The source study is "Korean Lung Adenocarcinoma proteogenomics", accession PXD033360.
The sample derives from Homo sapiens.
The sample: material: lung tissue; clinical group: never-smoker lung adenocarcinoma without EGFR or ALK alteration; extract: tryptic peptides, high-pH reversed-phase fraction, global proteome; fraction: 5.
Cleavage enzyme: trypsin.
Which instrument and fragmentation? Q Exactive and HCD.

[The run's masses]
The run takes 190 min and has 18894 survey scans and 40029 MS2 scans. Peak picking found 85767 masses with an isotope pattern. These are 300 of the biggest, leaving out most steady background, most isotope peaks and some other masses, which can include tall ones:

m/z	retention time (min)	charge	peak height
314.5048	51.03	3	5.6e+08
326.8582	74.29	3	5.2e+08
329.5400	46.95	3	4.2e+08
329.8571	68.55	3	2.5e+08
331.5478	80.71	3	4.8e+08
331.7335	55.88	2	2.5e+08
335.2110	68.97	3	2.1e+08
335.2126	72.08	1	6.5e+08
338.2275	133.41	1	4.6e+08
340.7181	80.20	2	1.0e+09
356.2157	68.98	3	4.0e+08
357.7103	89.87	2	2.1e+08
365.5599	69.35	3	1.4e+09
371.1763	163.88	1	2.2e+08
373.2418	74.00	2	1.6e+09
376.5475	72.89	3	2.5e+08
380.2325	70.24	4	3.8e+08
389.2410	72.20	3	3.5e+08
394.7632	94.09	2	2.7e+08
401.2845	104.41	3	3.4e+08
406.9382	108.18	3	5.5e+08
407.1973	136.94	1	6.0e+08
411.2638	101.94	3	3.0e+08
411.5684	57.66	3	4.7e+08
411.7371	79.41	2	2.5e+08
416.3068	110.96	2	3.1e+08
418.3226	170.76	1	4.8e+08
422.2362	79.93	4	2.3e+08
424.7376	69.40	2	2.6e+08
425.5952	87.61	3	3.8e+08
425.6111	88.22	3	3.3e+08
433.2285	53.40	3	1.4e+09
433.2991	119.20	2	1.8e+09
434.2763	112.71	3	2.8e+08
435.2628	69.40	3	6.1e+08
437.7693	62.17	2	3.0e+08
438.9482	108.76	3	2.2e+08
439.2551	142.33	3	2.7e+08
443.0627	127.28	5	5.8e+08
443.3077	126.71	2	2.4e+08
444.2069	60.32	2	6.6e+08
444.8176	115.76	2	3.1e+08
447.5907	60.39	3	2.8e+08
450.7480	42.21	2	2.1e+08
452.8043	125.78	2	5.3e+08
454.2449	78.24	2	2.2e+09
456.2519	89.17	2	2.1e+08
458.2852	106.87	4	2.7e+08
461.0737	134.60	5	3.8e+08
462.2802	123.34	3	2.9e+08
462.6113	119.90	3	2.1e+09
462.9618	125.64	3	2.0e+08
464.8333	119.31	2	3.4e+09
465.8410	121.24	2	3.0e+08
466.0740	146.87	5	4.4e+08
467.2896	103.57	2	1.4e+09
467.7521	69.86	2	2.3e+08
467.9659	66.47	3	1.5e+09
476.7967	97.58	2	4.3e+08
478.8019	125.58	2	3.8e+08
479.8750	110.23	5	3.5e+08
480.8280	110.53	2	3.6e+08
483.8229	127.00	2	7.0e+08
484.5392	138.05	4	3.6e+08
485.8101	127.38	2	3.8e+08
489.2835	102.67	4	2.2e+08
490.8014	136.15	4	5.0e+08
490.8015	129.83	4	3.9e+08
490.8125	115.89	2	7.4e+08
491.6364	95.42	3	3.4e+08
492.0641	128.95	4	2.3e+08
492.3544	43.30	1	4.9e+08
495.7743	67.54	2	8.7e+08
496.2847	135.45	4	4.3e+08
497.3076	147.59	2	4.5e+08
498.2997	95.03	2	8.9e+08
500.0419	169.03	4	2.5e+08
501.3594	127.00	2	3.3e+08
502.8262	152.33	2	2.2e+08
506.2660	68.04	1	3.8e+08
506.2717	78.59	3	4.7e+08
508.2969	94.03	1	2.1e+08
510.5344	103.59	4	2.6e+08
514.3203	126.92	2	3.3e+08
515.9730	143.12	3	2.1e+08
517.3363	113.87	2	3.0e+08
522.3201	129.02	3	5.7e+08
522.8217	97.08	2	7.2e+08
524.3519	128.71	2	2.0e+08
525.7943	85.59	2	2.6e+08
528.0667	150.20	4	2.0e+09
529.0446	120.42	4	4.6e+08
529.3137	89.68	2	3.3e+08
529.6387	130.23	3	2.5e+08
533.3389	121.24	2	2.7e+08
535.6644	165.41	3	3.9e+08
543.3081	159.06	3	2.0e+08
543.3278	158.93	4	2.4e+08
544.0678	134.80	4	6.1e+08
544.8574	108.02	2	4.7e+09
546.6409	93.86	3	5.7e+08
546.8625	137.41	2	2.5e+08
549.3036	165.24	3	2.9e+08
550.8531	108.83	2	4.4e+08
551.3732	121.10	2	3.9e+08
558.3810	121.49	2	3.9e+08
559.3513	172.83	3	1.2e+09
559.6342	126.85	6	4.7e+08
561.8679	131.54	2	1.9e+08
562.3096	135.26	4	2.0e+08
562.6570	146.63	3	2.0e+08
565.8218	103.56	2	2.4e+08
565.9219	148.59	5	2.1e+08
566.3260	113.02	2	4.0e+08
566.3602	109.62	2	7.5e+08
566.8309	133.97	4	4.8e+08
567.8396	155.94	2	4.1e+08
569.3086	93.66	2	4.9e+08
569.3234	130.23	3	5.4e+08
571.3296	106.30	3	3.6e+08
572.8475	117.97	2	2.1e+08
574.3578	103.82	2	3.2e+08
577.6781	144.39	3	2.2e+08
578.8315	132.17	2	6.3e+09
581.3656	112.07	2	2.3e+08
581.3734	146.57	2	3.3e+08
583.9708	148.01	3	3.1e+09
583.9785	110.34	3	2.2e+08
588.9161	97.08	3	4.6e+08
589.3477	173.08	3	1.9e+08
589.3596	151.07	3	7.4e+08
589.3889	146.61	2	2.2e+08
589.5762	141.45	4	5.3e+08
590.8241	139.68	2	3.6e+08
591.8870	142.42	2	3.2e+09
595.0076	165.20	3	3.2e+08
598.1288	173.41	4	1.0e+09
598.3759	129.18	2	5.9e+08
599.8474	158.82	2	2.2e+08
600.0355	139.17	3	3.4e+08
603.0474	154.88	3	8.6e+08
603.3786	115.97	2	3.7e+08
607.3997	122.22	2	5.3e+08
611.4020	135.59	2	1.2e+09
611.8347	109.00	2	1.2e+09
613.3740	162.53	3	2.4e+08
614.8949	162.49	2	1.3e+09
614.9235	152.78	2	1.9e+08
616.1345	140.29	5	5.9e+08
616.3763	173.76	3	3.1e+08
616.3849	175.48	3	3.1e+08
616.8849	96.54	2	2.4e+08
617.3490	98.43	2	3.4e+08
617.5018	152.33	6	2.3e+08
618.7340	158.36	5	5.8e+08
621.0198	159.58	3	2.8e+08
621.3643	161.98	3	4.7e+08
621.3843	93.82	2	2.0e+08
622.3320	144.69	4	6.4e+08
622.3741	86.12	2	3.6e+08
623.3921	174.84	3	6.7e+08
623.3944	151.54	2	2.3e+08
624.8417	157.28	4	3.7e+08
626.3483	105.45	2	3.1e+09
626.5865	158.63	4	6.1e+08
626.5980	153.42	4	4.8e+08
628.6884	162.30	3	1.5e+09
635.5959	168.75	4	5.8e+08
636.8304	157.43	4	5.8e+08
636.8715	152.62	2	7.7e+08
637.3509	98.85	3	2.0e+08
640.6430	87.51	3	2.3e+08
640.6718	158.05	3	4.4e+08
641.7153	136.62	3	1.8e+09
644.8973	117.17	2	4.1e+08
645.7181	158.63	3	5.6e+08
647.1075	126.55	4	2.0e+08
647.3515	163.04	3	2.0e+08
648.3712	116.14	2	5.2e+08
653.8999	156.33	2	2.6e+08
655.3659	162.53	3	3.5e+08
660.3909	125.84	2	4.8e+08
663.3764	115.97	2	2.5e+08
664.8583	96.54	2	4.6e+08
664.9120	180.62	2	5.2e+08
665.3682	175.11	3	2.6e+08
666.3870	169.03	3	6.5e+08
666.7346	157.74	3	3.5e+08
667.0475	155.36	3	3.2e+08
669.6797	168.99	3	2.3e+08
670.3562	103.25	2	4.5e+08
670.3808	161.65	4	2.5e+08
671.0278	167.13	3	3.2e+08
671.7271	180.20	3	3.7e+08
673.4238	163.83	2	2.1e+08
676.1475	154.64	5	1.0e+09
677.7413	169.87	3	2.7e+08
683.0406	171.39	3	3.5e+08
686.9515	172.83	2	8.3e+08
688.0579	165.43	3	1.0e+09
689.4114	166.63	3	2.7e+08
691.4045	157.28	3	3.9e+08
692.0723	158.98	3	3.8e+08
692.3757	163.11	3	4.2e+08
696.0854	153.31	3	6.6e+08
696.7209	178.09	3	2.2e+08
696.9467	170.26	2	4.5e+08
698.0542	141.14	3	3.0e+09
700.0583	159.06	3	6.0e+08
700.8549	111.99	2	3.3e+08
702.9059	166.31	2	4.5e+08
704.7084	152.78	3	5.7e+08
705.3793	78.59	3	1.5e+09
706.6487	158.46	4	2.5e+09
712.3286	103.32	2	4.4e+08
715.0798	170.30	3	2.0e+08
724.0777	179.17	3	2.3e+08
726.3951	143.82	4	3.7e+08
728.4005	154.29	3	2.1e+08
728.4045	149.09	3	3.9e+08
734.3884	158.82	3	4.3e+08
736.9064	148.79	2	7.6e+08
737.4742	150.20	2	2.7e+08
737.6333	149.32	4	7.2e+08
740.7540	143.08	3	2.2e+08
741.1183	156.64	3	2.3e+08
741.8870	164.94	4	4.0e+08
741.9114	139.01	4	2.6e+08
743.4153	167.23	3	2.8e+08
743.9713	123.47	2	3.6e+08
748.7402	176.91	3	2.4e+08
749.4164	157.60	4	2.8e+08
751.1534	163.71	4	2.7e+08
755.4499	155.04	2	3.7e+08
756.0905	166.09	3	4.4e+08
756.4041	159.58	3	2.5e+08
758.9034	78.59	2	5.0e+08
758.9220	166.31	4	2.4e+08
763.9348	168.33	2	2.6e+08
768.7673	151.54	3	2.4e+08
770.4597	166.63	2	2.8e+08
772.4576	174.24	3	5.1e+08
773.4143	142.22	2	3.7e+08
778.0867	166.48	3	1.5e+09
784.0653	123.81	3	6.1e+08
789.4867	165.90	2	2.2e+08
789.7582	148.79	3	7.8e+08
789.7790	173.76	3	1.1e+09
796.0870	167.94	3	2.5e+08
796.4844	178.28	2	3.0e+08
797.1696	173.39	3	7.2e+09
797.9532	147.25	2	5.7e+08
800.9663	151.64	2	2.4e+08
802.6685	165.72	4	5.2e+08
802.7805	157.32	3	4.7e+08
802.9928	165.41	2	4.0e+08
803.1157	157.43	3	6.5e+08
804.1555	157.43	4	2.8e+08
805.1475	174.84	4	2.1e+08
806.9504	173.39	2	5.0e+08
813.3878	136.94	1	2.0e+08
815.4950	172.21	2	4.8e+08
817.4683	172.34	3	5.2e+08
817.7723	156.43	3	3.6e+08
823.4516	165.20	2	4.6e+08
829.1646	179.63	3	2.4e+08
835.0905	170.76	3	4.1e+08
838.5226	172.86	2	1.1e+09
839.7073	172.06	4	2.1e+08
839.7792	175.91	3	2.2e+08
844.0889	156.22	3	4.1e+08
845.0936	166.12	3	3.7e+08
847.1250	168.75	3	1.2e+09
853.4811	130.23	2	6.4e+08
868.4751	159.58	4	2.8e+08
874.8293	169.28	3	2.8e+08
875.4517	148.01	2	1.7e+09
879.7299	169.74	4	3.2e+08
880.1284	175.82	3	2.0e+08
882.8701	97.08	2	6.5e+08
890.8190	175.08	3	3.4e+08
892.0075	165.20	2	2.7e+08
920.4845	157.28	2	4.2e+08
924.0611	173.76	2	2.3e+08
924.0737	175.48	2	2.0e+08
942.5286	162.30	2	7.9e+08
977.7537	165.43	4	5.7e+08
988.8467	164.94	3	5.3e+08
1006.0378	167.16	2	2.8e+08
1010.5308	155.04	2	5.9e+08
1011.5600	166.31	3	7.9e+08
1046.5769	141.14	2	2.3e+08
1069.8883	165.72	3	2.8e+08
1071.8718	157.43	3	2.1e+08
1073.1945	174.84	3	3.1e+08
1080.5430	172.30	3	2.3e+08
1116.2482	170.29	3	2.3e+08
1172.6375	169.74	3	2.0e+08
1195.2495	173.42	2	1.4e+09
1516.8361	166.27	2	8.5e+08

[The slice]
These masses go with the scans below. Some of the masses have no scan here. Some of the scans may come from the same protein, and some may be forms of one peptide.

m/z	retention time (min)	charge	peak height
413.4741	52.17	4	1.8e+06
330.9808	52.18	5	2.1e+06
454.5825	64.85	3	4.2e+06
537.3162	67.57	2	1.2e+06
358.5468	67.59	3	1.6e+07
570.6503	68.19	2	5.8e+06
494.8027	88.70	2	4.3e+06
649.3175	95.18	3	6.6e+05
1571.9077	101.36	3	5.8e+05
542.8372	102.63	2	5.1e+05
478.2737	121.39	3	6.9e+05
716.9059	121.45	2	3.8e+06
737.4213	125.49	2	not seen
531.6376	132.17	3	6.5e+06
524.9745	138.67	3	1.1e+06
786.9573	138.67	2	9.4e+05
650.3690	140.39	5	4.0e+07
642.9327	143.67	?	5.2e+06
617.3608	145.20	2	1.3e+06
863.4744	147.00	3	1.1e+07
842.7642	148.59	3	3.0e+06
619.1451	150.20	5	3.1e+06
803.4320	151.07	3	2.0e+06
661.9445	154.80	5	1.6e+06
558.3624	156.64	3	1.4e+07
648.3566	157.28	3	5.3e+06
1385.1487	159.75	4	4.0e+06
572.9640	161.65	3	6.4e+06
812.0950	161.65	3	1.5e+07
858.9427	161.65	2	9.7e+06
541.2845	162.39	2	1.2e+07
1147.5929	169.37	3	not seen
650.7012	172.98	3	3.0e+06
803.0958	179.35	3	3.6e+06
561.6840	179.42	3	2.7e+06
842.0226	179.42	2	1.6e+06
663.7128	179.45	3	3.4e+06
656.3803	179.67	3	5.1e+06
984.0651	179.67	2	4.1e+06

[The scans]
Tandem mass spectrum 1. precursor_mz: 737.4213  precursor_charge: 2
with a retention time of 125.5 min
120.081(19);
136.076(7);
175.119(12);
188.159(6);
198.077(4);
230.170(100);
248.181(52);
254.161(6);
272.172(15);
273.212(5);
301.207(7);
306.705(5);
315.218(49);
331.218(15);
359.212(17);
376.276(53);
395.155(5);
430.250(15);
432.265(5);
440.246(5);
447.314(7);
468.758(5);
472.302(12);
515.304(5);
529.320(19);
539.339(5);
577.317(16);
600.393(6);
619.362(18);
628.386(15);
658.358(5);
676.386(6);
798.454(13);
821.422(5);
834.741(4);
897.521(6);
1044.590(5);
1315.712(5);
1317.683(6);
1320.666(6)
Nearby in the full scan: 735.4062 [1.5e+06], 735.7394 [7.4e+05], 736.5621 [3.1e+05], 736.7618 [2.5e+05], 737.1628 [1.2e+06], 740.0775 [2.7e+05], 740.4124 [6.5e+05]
Peptide call: [+229.1629]-EAFVTSAYK[+229.1629] (very strong)
Annotation: 120.081 = imm. F, 136.076 = imm. Y, 230.170 = cleaved tag, 331.218 = a1, 359.212 = b1, 376.276 = y1, 430.250 = b2, 539.339 = y2, 577.317 = b3, 676.386 = b4, 798.454 = y5, 897.521 = y6, 1044.590 = y7

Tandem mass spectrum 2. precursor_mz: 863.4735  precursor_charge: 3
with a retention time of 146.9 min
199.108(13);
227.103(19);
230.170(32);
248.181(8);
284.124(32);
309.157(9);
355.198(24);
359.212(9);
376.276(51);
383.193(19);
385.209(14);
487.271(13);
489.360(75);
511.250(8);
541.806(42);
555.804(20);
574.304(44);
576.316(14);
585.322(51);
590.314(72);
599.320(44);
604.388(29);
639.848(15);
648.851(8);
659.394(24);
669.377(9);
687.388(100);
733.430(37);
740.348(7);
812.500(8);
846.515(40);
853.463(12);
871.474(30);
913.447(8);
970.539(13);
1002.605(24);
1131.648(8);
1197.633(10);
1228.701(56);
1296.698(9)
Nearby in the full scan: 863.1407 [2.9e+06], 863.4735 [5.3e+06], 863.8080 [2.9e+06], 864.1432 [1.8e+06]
Peptide call: [+229.1629]-EQSLPSVM[+15.9949]GSVPEGVLEDIK[+229.1629] (strong)
Annotation: 199.108 = internal-PE-CO, 227.103 = internal-PE, 230.170 = cleaved tag, 284.124 = internal-PEG, 359.212 = b1, 376.276 = y1, 383.193 = internal-VPEG, 385.209 = internal-SLPS, 487.271 = b2, 489.360 = y2, 574.304 = b3, 604.388 = y3, 659.394 = a4, 669.377 = b4-H2O, 687.388 = b4, 733.430 = y4, 846.515 = y5, 853.463 = b6-H2O, 871.474 = b6, 970.539 = b7, 1002.605 = y7, 1131.648 = y8, 1197.633 = b10-CH4SO, 1228.701 = y9, 1296.698 = b11-CH4SO

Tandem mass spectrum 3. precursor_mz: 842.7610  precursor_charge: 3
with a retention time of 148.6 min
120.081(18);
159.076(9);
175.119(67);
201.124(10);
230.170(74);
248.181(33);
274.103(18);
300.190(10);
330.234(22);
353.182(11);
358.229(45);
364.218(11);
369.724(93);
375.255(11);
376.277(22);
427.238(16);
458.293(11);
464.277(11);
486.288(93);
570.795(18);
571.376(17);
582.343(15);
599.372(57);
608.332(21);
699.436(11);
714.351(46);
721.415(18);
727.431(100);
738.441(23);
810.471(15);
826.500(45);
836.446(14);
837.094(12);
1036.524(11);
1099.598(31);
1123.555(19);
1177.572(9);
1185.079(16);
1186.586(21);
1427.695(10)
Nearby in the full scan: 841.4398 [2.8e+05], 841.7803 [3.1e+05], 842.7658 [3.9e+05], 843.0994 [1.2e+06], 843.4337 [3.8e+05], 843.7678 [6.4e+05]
Peptide call: [+229.1629]-QQLQVTGDASESAEDIFFRR (very strong)
Annotation: 120.081 = imm. F, 159.076 = internal-TG, 175.119 = y1, 201.124 = internal-VT, 230.170 = cleaved tag, 274.103 = internal-TGD, 330.234 = a1, 358.229 = b1, 369.724 = y5++, 427.238 = y6++, 458.293 = a2, 486.288 = b2, 570.795 = y9++, 571.376 = a3, 582.343 = b3-NH3, 599.372 = b3, 608.332 = y4-NH3, 699.436 = a4, 714.351 = y12++, 721.415 = y5-NH3, 727.431 = b4, 738.441 = y5, 826.500 = b5, 836.446 = y6-NH3, 837.094 = precursor-NH3+++, 1036.524 = y8-NH3, 1099.598 = b8, 1123.555 = y9-NH3, 1427.695 = y12

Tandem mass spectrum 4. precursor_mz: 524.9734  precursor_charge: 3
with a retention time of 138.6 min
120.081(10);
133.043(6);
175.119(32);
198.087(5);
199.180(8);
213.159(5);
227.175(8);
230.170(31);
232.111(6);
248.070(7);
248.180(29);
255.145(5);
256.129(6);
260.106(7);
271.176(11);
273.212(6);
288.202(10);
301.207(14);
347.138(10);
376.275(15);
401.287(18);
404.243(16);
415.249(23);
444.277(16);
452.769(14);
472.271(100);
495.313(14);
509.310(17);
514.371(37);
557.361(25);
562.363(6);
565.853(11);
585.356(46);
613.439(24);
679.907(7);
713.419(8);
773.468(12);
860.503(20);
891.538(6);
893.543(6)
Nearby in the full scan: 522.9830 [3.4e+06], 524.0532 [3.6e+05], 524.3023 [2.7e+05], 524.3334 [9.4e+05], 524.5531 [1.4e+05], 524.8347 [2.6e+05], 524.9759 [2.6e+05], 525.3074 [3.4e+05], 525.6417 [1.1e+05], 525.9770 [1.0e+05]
Peptide call: [+229.1629]-ANGLQSC[+57.0215]VIIIR (very strong)
Annotation: 133.043 = imm. C(cam), 175.119 = y1, 199.180 = internal-II-CO, 213.159 = internal-VI, 227.175 = internal-II, 230.170 = cleaved tag, 232.111 = internal-C[+57.0215]V-CO, 248.070 = internal-SC[+57.0215], 260.106 = internal-C[+57.0215]V, 271.176 = y2-NH3, 273.212 = a1, 288.202 = y2, 301.207 = b1, 347.138 = internal-SC[+57.0215]V, 401.287 = y3, 415.249 = b2, 444.277 = a3, 472.271 = b3, 514.371 = y4, 557.361 = a4, 585.356 = b4, 613.439 = y5, 713.419 = b5, 773.468 = y6, 860.503 = y7

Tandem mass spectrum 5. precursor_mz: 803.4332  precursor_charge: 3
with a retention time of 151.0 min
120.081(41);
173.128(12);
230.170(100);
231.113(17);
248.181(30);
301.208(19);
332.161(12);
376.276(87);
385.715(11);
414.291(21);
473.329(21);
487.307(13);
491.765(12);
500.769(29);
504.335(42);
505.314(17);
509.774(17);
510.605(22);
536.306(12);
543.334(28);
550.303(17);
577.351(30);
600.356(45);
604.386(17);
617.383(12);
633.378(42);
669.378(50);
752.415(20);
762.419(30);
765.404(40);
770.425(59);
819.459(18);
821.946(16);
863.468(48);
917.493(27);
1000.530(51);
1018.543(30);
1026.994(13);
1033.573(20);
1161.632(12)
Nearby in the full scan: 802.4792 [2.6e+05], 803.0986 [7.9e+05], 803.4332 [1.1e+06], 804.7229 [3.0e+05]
Peptide call: unidentified

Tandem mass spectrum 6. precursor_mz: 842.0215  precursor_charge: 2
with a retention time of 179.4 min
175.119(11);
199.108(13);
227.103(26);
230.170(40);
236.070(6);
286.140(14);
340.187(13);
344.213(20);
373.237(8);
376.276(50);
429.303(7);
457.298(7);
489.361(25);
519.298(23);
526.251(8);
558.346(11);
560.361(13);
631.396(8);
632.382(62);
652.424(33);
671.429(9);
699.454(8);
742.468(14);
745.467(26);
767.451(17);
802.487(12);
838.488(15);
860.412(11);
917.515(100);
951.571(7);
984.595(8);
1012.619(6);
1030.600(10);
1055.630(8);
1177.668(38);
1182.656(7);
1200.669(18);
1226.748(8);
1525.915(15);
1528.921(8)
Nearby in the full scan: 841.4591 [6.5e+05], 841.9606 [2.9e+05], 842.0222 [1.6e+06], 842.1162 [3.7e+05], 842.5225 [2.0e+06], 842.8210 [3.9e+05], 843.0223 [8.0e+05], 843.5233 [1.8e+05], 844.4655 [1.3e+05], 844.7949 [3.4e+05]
Peptide call: [+229.1629]-NLTLALEALVQLR (very strong)
Annotation: 175.119 = y1, 230.170 = cleaved tag, 344.213 = b1, 429.303 = a2, 457.298 = b2, 558.346 = b3, 671.429 = b4, 699.454 = y6, 742.468 = b5, 984.595 = b7, 1012.619 = y9, 1055.630 = b8, 1226.748 = y11

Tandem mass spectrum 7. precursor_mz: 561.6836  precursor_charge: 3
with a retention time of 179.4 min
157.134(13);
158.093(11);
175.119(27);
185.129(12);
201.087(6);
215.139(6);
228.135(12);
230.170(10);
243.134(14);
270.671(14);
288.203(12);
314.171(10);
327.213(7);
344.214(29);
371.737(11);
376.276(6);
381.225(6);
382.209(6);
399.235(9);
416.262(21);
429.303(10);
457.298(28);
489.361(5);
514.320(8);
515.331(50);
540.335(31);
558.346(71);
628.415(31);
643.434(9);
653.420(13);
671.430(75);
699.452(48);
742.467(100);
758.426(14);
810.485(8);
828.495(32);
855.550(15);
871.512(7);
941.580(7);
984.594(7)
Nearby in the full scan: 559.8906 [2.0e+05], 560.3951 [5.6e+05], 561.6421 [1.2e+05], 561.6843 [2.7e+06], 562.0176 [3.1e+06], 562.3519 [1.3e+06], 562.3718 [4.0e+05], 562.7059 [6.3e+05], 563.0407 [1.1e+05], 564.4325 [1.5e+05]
Same neutral mass as scan 6, at another charge and at about the same time. Recurring here: that scan's b1, b2, b3, b4, b5, b7, y1 and y6.
Peptide call: [+229.1629]-NLTLALEALVQLR (very strong)
Annotation: 157.134 = internal-LA-CO, 158.093 = y1-NH3, 175.119 = y1, 185.129 = internal-LA, 201.087 = internal-EA, 215.139 = internal-LT, 228.135 = internal-VQ, 230.170 = cleaved tag, 243.134 = internal-LE, 288.203 = y2, 314.171 = internal-ALE, 344.214 = b1, 399.235 = y3-NH3, 416.262 = y3, 429.303 = a2, 457.298 = b2, 515.331 = y4, 540.335 = b3-H2O, 558.346 = b3, 628.415 = y5, 643.434 = a4, 653.420 = b4-H2O, 671.430 = b4, 699.452 = y6, 742.467 = b5, 810.485 = y7-H2O, 828.495 = y7, 855.550 = b6, 941.580 = y8, 984.594 = b7

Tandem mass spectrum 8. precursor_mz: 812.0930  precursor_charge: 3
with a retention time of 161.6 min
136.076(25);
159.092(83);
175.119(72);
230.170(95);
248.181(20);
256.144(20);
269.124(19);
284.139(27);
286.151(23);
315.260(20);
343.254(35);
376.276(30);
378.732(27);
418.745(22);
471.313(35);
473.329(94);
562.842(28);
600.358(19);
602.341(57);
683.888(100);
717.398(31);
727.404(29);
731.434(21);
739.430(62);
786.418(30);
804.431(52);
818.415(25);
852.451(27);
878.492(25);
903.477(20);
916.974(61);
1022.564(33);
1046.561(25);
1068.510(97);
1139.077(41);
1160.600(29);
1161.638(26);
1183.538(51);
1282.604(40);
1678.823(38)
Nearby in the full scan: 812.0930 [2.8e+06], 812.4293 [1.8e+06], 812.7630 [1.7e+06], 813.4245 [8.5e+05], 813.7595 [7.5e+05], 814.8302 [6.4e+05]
Peptide call: [+229.1629]-LQERPWLVDSYSEWLQR (very strong)
Annotation: 136.076 = imm. Y, 159.092 = imm. W, 175.119 = y1, 230.170 = cleaved tag, 256.144 = internal-PW-CO, 284.139 = internal-PW, 286.151 = y2-NH3, 315.260 = a1, 343.254 = b1, 378.732 = b4++, 418.745 = b5-NH3++, 471.313 = b2, 600.358 = b3, 602.341 = y4, 683.888 = b9++, 727.404 = b10++, 739.430 = b4-NH3, 818.415 = y6, 852.451 = b12++, 916.974 = b13++, 1022.564 = b6-NH3, 1068.510 = y8, 1183.538 = y9, 1282.604 = y10, 1678.823 = y13

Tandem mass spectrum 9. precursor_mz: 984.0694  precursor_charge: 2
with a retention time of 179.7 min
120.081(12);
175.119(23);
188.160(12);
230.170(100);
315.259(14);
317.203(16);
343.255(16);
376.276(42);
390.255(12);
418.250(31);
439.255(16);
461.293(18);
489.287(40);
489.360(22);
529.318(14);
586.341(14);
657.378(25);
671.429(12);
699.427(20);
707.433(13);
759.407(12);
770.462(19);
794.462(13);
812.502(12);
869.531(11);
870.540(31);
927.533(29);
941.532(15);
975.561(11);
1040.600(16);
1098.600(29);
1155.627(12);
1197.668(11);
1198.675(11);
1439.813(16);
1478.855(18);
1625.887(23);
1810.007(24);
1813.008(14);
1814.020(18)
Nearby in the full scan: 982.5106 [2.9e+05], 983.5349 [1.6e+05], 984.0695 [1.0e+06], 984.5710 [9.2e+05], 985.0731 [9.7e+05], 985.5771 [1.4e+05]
Peptide call: [+229.1629]-STAPLLDVFSSMLK[+229.1629] (very strong)
Annotation: 120.081 = imm. F, 230.170 = cleaved tag, 317.203 = b1, 376.276 = y1, 390.255 = a2, 418.250 = b2, 439.255 = internal-PLLD, 461.293 = a3, 489.287 = b3, 489.360 = y2, 586.341 = b4, 671.429 = a5, 699.427 = b5, 707.433 = y4, 794.462 = y5, 812.502 = b6, 927.533 = b7, 941.532 = y6, 975.561 = precursor-NH3++, 1040.600 = y7, 1155.627 = y8, 1478.855 = y11

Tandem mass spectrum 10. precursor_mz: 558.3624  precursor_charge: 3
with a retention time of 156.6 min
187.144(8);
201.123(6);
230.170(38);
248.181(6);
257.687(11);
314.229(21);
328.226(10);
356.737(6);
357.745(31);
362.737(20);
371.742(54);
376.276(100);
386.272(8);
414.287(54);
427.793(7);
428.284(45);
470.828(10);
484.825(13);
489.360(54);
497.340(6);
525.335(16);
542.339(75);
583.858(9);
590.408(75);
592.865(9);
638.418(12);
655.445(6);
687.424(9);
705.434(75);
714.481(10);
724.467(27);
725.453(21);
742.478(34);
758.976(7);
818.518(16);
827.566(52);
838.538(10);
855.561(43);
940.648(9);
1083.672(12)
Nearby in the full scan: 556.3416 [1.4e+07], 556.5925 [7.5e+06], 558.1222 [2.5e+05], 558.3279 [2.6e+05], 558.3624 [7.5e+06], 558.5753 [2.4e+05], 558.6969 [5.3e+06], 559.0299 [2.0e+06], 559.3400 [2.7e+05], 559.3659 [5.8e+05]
Peptide call: [+229.1629]-RGVLSLIDTLK[+229.1629] (very strong)
Annotation: 201.123 = internal-LS, 230.170 = cleaved tag, 328.226 = b4++, 362.737 = b5-H2O++, 371.742 = b5++, 376.276 = y1, 386.272 = b1, 428.284 = b6++, 484.825 = b7++, 489.360 = y2, 525.335 = b3-NH3, 542.339 = b8++, 583.858 = b9-H2O++, 590.408 = y3, 592.865 = b9++, 638.418 = b4-NH3, 655.445 = b4, 687.424 = y4-H2O, 705.434 = y4, 714.481 = a5, 724.467 = b5-H2O, 725.453 = b5-NH3, 742.478 = b5, 818.518 = y5, 827.566 = a6, 838.538 = b6-NH3, 855.561 = b6, 1083.672 = b8

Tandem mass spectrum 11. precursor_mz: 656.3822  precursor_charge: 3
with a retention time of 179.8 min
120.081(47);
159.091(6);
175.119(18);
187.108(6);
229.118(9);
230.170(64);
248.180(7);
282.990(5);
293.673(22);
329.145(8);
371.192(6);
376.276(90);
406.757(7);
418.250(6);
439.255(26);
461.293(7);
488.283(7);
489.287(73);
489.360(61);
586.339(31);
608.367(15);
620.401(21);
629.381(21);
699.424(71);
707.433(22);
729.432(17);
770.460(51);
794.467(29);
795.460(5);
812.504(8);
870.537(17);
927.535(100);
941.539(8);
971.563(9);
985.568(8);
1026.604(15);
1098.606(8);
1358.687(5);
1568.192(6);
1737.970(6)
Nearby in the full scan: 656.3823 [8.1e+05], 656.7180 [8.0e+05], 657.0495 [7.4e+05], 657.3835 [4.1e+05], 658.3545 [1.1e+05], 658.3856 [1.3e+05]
The same neutral mass as scan 9, at another charge and at about the same time. The peaks in common include that scan's b5, b6, b7, y1, y2, y4, y5 and y6.
Peptide call: [+229.1629]-STAPLLDVFSSMLK[+229.1629] (very strong)
Annotation: 120.081 = imm. F, 229.118 = internal-LD, 230.170 = cleaved tag, 376.276 = y1, 418.250 = b2, 439.255 = internal-PLLD, 461.293 = a3, 489.287 = b3, 489.360 = y2, 586.339 = b4, 620.401 = y3, 699.424 = b5, 707.433 = y4, 794.467 = y5, 812.504 = b6, 927.535 = b7, 941.539 = y6, 1026.604 = b8

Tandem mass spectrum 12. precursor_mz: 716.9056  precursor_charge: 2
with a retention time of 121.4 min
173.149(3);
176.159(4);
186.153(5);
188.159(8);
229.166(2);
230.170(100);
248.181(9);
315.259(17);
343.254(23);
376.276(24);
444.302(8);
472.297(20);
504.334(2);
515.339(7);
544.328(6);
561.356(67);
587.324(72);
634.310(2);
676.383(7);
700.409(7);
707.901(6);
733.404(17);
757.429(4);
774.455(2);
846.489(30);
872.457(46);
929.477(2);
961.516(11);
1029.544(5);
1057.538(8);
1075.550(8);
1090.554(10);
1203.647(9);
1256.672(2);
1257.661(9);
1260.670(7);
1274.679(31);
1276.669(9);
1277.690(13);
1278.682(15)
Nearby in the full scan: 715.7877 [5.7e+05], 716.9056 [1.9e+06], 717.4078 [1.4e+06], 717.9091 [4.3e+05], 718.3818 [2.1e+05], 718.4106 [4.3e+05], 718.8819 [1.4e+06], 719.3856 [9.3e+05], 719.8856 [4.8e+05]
Peptide call: [+229.1629]-LEDLGDGQK[+229.1629] (very strong)
Annotation: 230.170 = cleaved tag, 315.259 = a1, 343.254 = b1, 376.276 = y1, 444.302 = a2, 472.297 = b2, 504.334 = y2, 544.328 = y3-NH3, 561.356 = y3, 587.324 = b3, 676.383 = y4, 700.409 = b4, 707.901 = precursor-H2O++, 733.404 = y5, 757.429 = b5, 846.489 = y6, 872.457 = b6, 929.477 = b7, 961.516 = y7, 1029.544 = a8, 1057.538 = b8, 1090.554 = y8

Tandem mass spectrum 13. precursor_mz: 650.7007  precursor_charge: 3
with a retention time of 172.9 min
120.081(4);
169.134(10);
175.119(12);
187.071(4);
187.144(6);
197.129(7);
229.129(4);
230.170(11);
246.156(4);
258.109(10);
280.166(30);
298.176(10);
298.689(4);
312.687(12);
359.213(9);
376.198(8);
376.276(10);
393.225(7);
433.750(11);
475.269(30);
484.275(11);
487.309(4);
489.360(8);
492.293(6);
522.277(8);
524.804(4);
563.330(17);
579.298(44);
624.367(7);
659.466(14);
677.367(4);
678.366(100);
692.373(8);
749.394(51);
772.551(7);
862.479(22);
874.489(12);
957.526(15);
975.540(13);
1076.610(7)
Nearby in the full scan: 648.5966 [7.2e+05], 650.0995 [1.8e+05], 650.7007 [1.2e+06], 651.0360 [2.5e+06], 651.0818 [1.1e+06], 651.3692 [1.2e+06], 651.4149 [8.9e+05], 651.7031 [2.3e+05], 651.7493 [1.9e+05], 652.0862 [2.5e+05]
Peptide call: [+229.1629]-EYGVPVTLIGEAVFAR (very strong)
Annotation: 120.081 = imm. F, 169.134 = internal-VP-CO, 175.119 = y1, 187.071 = internal-GE, 197.129 = internal-VP, 229.129 = y2-NH3, 230.170 = cleaved tag, 246.156 = y2, 258.109 = internal-GEA, 280.166 = internal-PVT-H2O, 298.176 = internal-PVT, 359.213 = b1, 376.198 = y3-NH3, 393.225 = y3, 475.269 = y4-NH3, 492.293 = y4, 522.277 = b2, 563.330 = y5, 579.298 = b3, 678.366 = b4, 692.373 = y6, 749.394 = y7, 862.479 = y8, 874.489 = b6, 957.526 = b7-H2O, 975.540 = b7, 1076.610 = y10

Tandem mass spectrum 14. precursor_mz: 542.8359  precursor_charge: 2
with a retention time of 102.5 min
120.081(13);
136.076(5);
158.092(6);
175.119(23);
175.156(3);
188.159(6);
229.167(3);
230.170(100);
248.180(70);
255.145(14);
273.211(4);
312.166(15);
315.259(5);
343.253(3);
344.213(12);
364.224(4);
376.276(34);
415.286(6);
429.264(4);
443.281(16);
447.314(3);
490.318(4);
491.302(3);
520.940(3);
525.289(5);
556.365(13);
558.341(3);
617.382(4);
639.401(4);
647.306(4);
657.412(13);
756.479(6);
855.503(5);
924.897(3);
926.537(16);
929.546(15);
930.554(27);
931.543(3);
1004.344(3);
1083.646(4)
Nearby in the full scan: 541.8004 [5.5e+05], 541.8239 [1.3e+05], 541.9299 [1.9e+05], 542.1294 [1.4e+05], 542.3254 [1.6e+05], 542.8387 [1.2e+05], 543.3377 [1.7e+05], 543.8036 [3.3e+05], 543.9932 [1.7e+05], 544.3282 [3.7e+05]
Peptide call: none found

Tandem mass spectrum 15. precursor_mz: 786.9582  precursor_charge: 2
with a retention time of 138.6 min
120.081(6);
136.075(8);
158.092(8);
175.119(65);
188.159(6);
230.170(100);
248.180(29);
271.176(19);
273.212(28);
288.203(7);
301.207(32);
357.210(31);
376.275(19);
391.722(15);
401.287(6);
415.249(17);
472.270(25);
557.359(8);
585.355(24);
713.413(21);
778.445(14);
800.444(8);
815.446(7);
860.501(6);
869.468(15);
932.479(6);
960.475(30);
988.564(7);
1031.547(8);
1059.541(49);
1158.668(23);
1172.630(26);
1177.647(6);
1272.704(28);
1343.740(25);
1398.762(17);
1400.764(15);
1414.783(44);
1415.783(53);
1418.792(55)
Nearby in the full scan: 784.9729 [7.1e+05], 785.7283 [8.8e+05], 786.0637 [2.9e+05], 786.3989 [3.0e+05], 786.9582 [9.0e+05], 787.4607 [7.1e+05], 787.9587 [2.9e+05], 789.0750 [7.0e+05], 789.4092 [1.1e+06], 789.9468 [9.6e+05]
Same neutral mass as scan 4, in a different charge state and at about the same time. Recurring here: that scan's b2, b3, b4, b5, y1, y2, y3 and y7.
Peptide call: [+229.1629]-ANGLQSC[+57.0215]VIIIR (very strong)
Annotation: 158.092 = y1-NH3, 175.119 = y1, 230.170 = cleaved tag, 271.176 = y2-NH3, 273.212 = a1, 288.203 = y2, 301.207 = b1, 401.287 = y3, 415.249 = b2, 472.270 = b3, 557.359 = a4, 585.355 = b4, 713.413 = b5, 778.445 = precursor-NH3++, 800.444 = b6, 860.501 = y7, 932.479 = a7, 960.475 = b7, 988.564 = y8, 1031.547 = a8, 1059.541 = b8, 1158.668 = y10, 1172.630 = b9, 1272.704 = y11

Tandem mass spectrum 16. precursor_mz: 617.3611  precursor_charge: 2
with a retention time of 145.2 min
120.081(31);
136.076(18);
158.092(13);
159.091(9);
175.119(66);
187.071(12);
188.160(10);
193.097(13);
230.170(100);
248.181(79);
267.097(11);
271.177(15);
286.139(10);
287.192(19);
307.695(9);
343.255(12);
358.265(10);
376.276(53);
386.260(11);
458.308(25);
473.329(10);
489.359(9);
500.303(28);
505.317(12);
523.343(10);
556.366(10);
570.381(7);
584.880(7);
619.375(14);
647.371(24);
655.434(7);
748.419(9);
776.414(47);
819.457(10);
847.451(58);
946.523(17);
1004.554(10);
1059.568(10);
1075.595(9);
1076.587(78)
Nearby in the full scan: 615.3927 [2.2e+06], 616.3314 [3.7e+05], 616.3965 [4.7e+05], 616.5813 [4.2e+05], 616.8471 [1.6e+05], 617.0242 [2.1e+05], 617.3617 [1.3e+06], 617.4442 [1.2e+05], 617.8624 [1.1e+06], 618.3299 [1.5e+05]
Peptide call: [+229.1629]-GVNFEAVLR (very strong)
Annotation: 120.081 = imm. F, 158.092 = y1-NH3, 175.119 = y1, 230.170 = cleaved tag, 271.177 = y2-NH3, 287.192 = b1, 358.265 = a2, 386.260 = b2, 458.308 = y4, 500.303 = b3, 619.375 = a4, 647.371 = b4, 748.419 = a5, 776.414 = b5, 819.457 = a6, 847.451 = b6, 946.523 = b7

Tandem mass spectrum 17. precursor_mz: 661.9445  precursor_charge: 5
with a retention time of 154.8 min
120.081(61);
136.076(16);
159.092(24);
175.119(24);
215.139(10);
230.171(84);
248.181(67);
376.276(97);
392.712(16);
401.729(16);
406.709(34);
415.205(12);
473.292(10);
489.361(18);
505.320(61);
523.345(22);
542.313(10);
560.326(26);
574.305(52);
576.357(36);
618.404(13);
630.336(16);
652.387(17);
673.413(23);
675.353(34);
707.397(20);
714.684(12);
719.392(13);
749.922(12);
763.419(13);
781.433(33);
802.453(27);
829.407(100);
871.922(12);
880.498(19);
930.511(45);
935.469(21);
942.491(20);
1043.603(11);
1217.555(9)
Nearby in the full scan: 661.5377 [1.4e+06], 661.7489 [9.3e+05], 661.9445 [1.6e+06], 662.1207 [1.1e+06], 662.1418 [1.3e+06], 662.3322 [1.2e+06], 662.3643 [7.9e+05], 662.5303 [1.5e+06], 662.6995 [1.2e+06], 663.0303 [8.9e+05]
Peptide call: none found

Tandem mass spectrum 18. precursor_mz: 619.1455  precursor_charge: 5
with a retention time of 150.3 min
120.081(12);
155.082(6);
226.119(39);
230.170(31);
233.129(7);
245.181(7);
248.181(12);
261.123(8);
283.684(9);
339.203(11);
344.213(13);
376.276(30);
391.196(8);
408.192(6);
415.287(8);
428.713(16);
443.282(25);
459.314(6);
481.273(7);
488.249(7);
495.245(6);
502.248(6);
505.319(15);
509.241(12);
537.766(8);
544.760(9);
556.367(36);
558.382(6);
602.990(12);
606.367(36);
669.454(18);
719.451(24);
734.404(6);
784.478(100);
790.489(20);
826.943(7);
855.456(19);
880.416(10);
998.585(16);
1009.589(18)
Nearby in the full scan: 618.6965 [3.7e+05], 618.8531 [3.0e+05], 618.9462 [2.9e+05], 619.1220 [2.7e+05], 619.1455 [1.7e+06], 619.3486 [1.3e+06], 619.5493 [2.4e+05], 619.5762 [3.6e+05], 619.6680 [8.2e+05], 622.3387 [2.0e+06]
Peptide call: [+229.1629]-NVLLDPQLVPGGGASEM[+15.9949]AVAHALTEK[+229.1629] (strong)
Annotation: 155.082 = internal-PG, 226.119 = internal-PQ, 230.170 = cleaved tag, 339.203 = internal-PQL, 344.213 = b1, 376.276 = y1, 415.287 = a2, 443.282 = b2, 505.319 = y2, 556.367 = b3, 606.367 = y3, 669.454 = b4, 719.451 = y4, 784.478 = b5, 790.489 = y5, 998.585 = y7, 1009.589 = b7

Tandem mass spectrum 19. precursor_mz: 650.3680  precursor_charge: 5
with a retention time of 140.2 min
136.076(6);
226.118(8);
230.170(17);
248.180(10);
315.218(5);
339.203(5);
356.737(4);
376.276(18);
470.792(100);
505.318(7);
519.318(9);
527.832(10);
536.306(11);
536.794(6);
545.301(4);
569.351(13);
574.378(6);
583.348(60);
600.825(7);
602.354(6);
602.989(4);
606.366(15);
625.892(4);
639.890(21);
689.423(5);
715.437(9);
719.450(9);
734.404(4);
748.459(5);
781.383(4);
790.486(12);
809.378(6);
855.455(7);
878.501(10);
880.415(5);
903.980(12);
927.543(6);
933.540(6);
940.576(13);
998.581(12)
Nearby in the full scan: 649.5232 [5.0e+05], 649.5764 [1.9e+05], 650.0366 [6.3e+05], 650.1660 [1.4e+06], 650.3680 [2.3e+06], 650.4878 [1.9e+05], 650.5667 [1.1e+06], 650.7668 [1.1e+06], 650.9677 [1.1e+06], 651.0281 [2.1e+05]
Against scan 18, this peptide measures about 156.11 Da heavier. Recurring here: that scan's y1, y2, y3, y4, y5 and y7. Shifted by that mass: scan 18's b5 to 940.576 (b6 here).
Peptide call: [+229.1629]-RNVLLDPQLVP[+15.9949]GGGASEMAVAHALTEK[+229.1629] (moderate) or [+229.1629]-RNVLLDPQLVPGGGASEM[+15.9949]AVAHALTEK[+229.1629] (very weak)
Annotation for the leading candidate: 226.118 = internal-PQ, 230.170 = cleaved tag, 339.203 = internal-PQL, 356.737 = b4++, 376.276 = y1, 470.792 = b6++, 505.318 = y2, 519.318 = b7++, 583.348 = b8++, 606.366 = y3, 639.890 = b9++, 689.423 = b10++, 719.450 = y4, 790.486 = y5, 927.543 = y6, 940.576 = b6, 998.581 = y7

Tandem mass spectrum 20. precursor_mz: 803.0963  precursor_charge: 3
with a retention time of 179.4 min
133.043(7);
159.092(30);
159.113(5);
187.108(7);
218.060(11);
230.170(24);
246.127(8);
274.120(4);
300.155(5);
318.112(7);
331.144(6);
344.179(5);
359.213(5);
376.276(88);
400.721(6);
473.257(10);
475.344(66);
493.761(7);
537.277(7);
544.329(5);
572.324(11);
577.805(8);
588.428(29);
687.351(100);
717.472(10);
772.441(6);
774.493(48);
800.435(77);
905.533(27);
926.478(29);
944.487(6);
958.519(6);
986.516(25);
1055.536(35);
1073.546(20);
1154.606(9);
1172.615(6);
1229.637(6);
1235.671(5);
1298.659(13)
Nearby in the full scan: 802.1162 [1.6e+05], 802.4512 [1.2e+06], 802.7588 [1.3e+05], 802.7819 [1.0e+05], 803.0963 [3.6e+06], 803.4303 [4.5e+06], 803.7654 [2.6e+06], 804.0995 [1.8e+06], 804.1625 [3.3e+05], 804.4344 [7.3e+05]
Peptide call: [+229.1629]-ENVDIWSVGC[+57.0215]IMGELVK[+229.1629] (very strong)
Annotation: 133.043 = imm. C(cam), 159.092 = imm. W, 159.113 = internal-SV-CO, 187.108 = internal-SV, 218.060 = internal-GC[+57.0215], 230.170 = cleaved tag, 274.120 = internal-WS, 300.155 = internal-GEL, 318.112 = internal-MGE, 331.144 = internal-GC[+57.0215]I, 359.213 = b1, 376.276 = y1, 473.257 = b2, 475.344 = y2, 544.329 = a3, 572.324 = b3, 588.428 = y3, 687.351 = b4, 717.472 = y4, 772.441 = a5, 774.493 = y5, 800.435 = b5, 905.533 = y6, 958.519 = a6, 986.516 = b6, 1055.536 = b7-H2O, 1073.546 = b7, 1154.606 = b8-H2O, 1172.615 = b8, 1229.637 = b9, 1235.671 = y9

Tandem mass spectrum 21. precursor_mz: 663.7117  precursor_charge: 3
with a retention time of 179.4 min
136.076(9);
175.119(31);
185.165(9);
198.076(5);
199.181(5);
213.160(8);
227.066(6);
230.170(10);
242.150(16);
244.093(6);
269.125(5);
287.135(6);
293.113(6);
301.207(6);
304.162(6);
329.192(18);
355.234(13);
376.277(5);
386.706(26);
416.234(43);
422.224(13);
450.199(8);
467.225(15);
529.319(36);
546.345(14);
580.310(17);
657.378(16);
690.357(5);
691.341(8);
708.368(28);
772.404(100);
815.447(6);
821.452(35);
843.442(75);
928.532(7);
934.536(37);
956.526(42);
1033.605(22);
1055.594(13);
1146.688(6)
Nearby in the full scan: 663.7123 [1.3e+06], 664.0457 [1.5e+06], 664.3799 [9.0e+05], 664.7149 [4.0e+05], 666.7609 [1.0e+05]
Peptide call: [+229.1629]-ADLQDALVILQLYER (very strong)
Annotation: 136.076 = imm. Y, 175.119 = y1, 185.165 = internal-LV-CO, 213.160 = internal-LV, 230.170 = cleaved tag, 242.150 = internal-LQ, 244.093 = internal-QD, 287.135 = y2-NH3, 293.113 = internal-YE, 301.207 = b1, 304.162 = y2, 355.234 = internal-ILQ, 416.234 = b2, 450.199 = y3-NH3, 467.225 = y3, 529.319 = b3, 580.310 = y4, 657.378 = b4, 690.357 = y5-H2O, 691.341 = y5-NH3, 708.368 = y5, 772.404 = b5, 815.447 = a6, 821.452 = y6, 843.442 = b6, 928.532 = a7, 934.536 = y7, 956.526 = b7, 1033.605 = y8, 1055.594 = b8, 1146.688 = y9

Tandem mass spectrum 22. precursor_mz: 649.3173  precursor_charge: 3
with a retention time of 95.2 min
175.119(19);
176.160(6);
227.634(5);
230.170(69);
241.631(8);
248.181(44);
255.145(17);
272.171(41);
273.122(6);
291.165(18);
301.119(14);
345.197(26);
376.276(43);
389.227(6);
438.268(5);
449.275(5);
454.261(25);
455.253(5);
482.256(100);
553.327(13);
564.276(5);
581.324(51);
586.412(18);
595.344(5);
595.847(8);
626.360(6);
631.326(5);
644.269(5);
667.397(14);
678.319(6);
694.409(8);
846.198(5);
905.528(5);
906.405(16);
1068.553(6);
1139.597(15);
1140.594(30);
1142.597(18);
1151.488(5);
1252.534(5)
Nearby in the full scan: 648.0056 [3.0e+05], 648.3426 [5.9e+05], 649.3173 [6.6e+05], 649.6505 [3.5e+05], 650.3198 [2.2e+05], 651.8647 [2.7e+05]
Peptide call: [+229.1629]-DHVITNMNNNYEPR (very strong)
Annotation: 175.119 = y1, 230.170 = cleaved tag, 241.631 = b2++, 255.145 = y2-NH3, 272.171 = y2, 291.165 = b3++, 345.197 = b1, 389.227 = b5-H2O++, 454.261 = a2, 455.253 = b6++, 482.256 = b2, 553.327 = a3, 564.276 = y4, 581.324 = b3, 678.319 = y5, 694.409 = b4, 906.405 = y7, 1151.488 = y9, 1252.534 = y10

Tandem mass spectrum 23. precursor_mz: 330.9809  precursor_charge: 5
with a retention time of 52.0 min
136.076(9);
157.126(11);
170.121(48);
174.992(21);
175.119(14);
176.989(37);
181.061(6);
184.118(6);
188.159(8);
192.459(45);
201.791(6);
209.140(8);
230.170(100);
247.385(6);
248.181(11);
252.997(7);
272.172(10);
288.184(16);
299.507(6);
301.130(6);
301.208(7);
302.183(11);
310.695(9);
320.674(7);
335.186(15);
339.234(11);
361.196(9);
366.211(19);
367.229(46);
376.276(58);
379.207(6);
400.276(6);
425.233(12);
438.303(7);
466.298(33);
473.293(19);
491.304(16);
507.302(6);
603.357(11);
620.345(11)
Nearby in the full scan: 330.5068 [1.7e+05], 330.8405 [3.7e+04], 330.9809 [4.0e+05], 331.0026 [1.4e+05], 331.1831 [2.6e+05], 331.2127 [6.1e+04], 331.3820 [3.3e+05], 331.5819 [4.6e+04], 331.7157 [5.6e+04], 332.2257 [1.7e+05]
Peptide call: [+229.1629]-HVHQYHEDK[+229.1629] (very strong)
Annotation: 136.076 = imm. Y, 184.118 = b1++, 201.791 = b3+++, 230.170 = cleaved tag, 302.183 = b3++, 339.234 = a1, 366.211 = b4++, 367.229 = b1, 376.276 = y1, 379.207 = y4++, 438.303 = a2, 466.298 = b2, 473.293 = y2-H2O, 491.304 = y2, 603.357 = b3, 620.345 = y3

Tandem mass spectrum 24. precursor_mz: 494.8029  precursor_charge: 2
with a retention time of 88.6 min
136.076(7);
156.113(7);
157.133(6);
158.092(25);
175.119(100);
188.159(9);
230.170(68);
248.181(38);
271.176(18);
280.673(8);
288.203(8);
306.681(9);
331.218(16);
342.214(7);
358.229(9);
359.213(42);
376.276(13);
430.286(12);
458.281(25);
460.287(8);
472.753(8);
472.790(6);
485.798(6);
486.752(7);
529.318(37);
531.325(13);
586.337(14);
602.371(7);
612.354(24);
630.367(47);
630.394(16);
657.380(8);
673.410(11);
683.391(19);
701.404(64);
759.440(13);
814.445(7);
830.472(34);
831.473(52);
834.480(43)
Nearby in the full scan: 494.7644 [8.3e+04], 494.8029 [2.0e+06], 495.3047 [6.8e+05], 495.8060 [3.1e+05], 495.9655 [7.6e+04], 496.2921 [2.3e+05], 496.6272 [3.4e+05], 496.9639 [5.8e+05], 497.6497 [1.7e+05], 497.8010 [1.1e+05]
Peptide call: [+229.1629]-EVATAIR (very strong)
Annotation: 158.092 = y1-NH3, 175.119 = y1, 230.170 = cleaved tag, 271.176 = y2-NH3, 288.203 = y2, 331.218 = a1, 342.214 = y3-NH3, 359.213 = b1, 430.286 = a2, 458.281 = b2, 460.287 = y4, 485.798 = precursor-H2O++, 529.318 = b3, 531.325 = y5, 602.371 = a4, 612.354 = b4-H2O, 630.367 = b4, 630.394 = y6, 673.410 = a5, 683.391 = b5-H2O, 701.404 = b5

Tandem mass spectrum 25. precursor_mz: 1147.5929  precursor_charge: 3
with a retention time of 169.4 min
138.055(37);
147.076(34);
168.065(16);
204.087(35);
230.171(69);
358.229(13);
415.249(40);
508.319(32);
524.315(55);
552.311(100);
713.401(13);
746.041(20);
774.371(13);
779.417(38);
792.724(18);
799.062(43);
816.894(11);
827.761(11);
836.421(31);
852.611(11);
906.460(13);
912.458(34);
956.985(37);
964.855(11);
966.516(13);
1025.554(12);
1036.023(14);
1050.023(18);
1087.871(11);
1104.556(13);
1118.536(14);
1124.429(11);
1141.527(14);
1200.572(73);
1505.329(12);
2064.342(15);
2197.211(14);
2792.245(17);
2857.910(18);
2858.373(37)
Peptide call: [+229.1629]-GAGHPC[+57.0215]YLDK[+229.1629]PEEWHTGLLDFLQGLQ as its M+1 isotope (strong)
Annotation: 147.076 = y1, 230.171 = cleaved tag, 358.229 = b2, 415.249 = b3, 524.315 = a4, 552.311 = b4, 713.401 = internal-K[+229.1629]PEE, 779.417 = b10++, 956.985 = b13++, 1050.023 = b14++, 1200.572 = b9

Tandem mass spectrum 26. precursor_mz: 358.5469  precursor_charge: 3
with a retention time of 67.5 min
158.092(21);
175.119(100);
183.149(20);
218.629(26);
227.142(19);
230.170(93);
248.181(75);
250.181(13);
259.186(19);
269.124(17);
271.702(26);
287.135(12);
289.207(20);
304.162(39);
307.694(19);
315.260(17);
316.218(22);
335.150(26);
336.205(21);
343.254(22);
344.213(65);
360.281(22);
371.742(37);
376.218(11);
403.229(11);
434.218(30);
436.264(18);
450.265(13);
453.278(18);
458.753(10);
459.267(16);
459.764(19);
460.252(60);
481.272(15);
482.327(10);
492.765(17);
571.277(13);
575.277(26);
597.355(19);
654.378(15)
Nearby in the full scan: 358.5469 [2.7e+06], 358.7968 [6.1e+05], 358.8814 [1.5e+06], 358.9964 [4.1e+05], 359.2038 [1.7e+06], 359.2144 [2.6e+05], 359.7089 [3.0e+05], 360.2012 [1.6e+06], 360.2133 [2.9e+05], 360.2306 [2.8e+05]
Peptide call: [+229.1629]-LRDGVER (very strong)
Annotation: 158.092 = y1-NH3, 175.119 = y1, 230.170 = cleaved tag, 250.181 = b2++, 287.135 = y2-NH3, 304.162 = y2, 307.694 = b3++, 315.260 = a1, 336.205 = b4++, 343.254 = b1, 403.229 = y3, 450.265 = b6++, 460.252 = y4, 482.327 = b2-NH3, 575.277 = y5, 597.355 = b3-NH3, 654.378 = b4-NH3

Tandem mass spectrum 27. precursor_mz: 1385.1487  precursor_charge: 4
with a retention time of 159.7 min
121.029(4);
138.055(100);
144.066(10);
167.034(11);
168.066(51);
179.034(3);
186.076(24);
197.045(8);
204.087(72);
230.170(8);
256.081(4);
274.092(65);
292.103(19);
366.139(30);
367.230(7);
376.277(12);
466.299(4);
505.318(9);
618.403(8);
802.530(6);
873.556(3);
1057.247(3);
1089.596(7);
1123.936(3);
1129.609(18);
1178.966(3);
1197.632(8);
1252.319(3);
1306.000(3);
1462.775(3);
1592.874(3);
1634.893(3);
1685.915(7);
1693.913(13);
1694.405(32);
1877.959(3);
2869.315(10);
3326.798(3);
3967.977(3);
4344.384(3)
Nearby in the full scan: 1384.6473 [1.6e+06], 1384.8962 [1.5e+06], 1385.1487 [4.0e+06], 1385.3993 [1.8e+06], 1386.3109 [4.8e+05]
Peptide call: no confident match

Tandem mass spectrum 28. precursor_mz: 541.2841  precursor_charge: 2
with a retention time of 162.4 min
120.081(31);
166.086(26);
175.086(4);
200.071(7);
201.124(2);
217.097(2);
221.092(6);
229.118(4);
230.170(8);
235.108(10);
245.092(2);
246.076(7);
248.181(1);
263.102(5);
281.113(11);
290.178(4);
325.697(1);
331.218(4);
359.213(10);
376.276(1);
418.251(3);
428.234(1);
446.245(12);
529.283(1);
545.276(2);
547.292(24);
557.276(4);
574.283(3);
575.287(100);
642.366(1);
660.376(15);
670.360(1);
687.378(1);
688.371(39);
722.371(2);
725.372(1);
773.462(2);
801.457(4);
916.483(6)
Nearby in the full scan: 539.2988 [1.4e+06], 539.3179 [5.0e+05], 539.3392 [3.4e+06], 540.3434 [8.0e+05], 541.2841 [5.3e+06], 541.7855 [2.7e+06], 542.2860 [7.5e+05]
Peptide call: [+229.1629]-ESEIIDF (very strong)
Annotation: 120.081 = imm. F, 166.086 = y1, 201.124 = internal-ID-CO, 229.118 = internal-ID, 230.170 = cleaved tag, 263.102 = y2-H2O, 281.113 = y2, 331.218 = a1, 359.213 = b1, 418.251 = a2, 428.234 = b2-H2O, 446.245 = b2, 547.292 = a3, 557.276 = b3-H2O, 575.287 = b3, 660.376 = a4, 670.360 = b4-H2O, 688.371 = b4, 773.462 = a5, 801.457 = b5, 916.483 = b6

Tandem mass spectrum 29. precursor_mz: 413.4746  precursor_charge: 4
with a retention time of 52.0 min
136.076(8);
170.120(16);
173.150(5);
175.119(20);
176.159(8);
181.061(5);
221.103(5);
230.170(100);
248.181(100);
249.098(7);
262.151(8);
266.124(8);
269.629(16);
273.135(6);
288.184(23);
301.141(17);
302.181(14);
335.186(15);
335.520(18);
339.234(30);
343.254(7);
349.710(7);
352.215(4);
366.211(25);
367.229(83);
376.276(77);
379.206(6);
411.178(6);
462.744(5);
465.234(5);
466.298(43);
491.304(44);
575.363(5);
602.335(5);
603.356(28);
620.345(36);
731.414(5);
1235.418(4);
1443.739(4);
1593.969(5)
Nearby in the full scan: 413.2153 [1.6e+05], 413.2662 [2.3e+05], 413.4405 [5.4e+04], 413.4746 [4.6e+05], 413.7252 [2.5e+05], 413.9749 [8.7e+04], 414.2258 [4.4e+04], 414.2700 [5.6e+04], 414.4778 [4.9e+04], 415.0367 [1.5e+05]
Same neutral mass as scan 23, at another charge and at about the same time. Recurring here: scan 23's b2, b3, b3++, b4++, y1, y2, y3 and y4++.
Peptide call: [+229.1629]-HVHQYHEDK[+229.1629] (very strong)
Annotation: 136.076 = imm. Y, 230.170 = cleaved tag, 266.124 = internal-HQ, 302.181 = b3++, 339.234 = a1, 366.211 = b4++, 367.229 = b1, 376.276 = y1, 379.206 = y4++, 466.298 = b2, 491.304 = y2, 575.363 = a3, 602.335 = y3-H2O, 603.356 = b3, 620.345 = y3, 731.414 = b4

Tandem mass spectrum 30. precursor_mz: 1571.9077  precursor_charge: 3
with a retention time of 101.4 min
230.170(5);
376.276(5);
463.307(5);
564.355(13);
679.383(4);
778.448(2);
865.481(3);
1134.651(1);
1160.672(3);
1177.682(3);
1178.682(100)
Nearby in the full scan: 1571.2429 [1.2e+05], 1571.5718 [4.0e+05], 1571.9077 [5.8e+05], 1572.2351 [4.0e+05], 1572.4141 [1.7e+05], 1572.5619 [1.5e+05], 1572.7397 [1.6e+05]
Peptide call: not identified

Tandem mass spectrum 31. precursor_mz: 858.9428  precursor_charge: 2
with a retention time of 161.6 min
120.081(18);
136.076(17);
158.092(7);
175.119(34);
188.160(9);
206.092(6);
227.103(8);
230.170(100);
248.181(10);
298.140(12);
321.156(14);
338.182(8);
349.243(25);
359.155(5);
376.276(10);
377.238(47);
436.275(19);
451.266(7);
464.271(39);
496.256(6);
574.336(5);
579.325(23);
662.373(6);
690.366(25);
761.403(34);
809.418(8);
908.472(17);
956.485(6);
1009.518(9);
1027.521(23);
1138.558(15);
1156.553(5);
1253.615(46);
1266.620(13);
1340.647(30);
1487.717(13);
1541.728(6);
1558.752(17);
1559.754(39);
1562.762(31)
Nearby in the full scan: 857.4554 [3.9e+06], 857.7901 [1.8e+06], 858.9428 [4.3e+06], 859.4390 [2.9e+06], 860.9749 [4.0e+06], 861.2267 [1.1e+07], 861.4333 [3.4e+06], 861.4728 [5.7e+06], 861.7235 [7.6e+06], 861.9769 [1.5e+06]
Peptide call: [+229.1629]-FSPEAFTEQLYR (very strong)
Annotation: 120.081 = imm. F, 136.076 = imm. Y, 158.092 = y1-NH3, 175.119 = y1, 227.103 = internal-PE, 230.170 = cleaved tag, 298.140 = internal-PEA, 321.156 = y2-NH3, 338.182 = y2, 349.243 = a1, 359.155 = internal-TEQ, 377.238 = b1, 436.275 = a2, 451.266 = y3, 464.271 = b2, 579.325 = y4, 662.373 = a4, 690.366 = b4, 761.403 = b5, 809.418 = y6, 908.472 = b6, 956.485 = y7, 1009.518 = b7, 1027.521 = y8, 1138.558 = b8, 1156.553 = y9, 1253.615 = y10, 1266.620 = b9, 1340.647 = y11

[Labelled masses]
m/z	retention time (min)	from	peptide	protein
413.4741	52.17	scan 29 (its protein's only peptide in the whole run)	[+229.1629]-HVHQYHEDK[+229.1629]	ERLEC1 (rests on one peptide)
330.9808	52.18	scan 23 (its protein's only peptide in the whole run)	[+229.1629]-HVHQYHEDK[+229.1629]	ERLEC1 (rests on one peptide)
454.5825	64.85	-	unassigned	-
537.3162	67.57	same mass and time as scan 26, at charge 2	[+229.1629]-LRDGVER	EMILIN1
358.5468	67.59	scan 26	[+229.1629]-LRDGVER	EMILIN1
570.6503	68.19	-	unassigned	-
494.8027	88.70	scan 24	[+229.1629]-EVATAIR	RPS2
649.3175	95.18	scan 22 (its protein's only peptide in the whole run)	[+229.1629]-DHVITNMNNNYEPR	C1QB (rests on one peptide)
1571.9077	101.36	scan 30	unassigned	-
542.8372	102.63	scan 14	unassigned	-
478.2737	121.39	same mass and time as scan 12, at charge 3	[+229.1629]-LEDLGDGQK[+229.1629]	PLS3
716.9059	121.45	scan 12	[+229.1629]-LEDLGDGQK[+229.1629]	PLS3
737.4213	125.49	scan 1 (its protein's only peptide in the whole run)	[+229.1629]-EAFVTSAYK[+229.1629]	NSRP1 (rests on one peptide)
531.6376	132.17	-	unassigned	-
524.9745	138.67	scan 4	[+229.1629]-ANGLQSC[+57.0215]VIIIR	ZFR
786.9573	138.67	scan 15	[+229.1629]-ANGLQSC[+57.0215]VIIIR	ZFR
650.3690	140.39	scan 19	[+229.1629]-RNVLLDPQLVP[+15.9949]GGGASEMAVAHALTEK[+229.1629] (site uncertain)	CCT3
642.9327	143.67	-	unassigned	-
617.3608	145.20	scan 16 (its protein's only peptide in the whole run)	[+229.1629]-GVNFEAVLR	TMCO3 (rests on one peptide)
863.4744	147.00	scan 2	[+229.1629]-EQSLPSVM[+15.9949]GSVPEGVLEDIK[+229.1629]	ACTR10
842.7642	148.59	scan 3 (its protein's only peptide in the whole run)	[+229.1629]-QQLQVTGDASESAEDIFFRR	CACTIN (rests on one peptide)
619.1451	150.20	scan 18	[+229.1629]-NVLLDPQLVPGGGASEM[+15.9949]AVAHALTEK[+229.1629]	CCT3
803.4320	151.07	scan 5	unassigned	-
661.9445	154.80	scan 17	unassigned	-
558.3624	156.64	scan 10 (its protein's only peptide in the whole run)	[+229.1629]-RGVLSLIDTLK[+229.1629]	APBB2 (rests on one peptide)
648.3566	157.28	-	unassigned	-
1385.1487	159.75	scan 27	unassigned	-
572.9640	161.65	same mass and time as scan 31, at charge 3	[+229.1629]-FSPEAFTEQLYR	ALG2
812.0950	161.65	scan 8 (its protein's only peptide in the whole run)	[+229.1629]-LQERPWLVDSYSEWLQR	PANK4 (rests on one peptide)
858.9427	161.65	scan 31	[+229.1629]-FSPEAFTEQLYR	ALG2
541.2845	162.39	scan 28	[+229.1629]-ESEIIDF	RPS2
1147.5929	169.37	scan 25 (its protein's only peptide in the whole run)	[+229.1629]-GAGHPC[+57.0215]YLDK[+229.1629]PEEWHTGLLDFLQGLQ as its M+1 isotope	ABHD14B (rests on one peptide)
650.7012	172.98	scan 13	[+229.1629]-EYGVPVTLIGEAVFAR	PGD
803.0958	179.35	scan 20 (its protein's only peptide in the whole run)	[+229.1629]-ENVDIWSVGC[+57.0215]IMGELVK[+229.1629]	MAPK9 (rests on one peptide)
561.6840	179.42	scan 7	[+229.1629]-NLTLALEALVQLR	ALG2
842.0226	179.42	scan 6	[+229.1629]-NLTLALEALVQLR	ALG2
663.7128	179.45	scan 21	[+229.1629]-ADLQDALVILQLYER	PLS3
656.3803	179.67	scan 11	[+229.1629]-STAPLLDVFSSMLK[+229.1629]	DIDO1
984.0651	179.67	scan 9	[+229.1629]-STAPLLDVFSSMLK[+229.1629]	DIDO1

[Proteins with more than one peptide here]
- Scans 6, 7 and 31: 2 peptides of Alpha-1,3/1,6-mannosyltransferase ALG2 (ALG2, Q9H553). These scans cover residues 239-251 and 398-409 of its 416 residues.
- Scans 12 and 21: 2 peptides of Plastin-3 (PLS3, P13797). These scans cover residues 421-435 and 510-518 of its 630 residues.
- Scans 18 and 19: 2 peptides of T-complex protein 1 subunit gamma (CCT3, P49368). These scans cover residues 399-425 of its 545 residues.
- Scans 24 and 28: 2 peptides of Small ribosomal subunit protein uS5 (RPS2, P15880). These scans cover residues 90-96 and 146-152 of its 293 residues.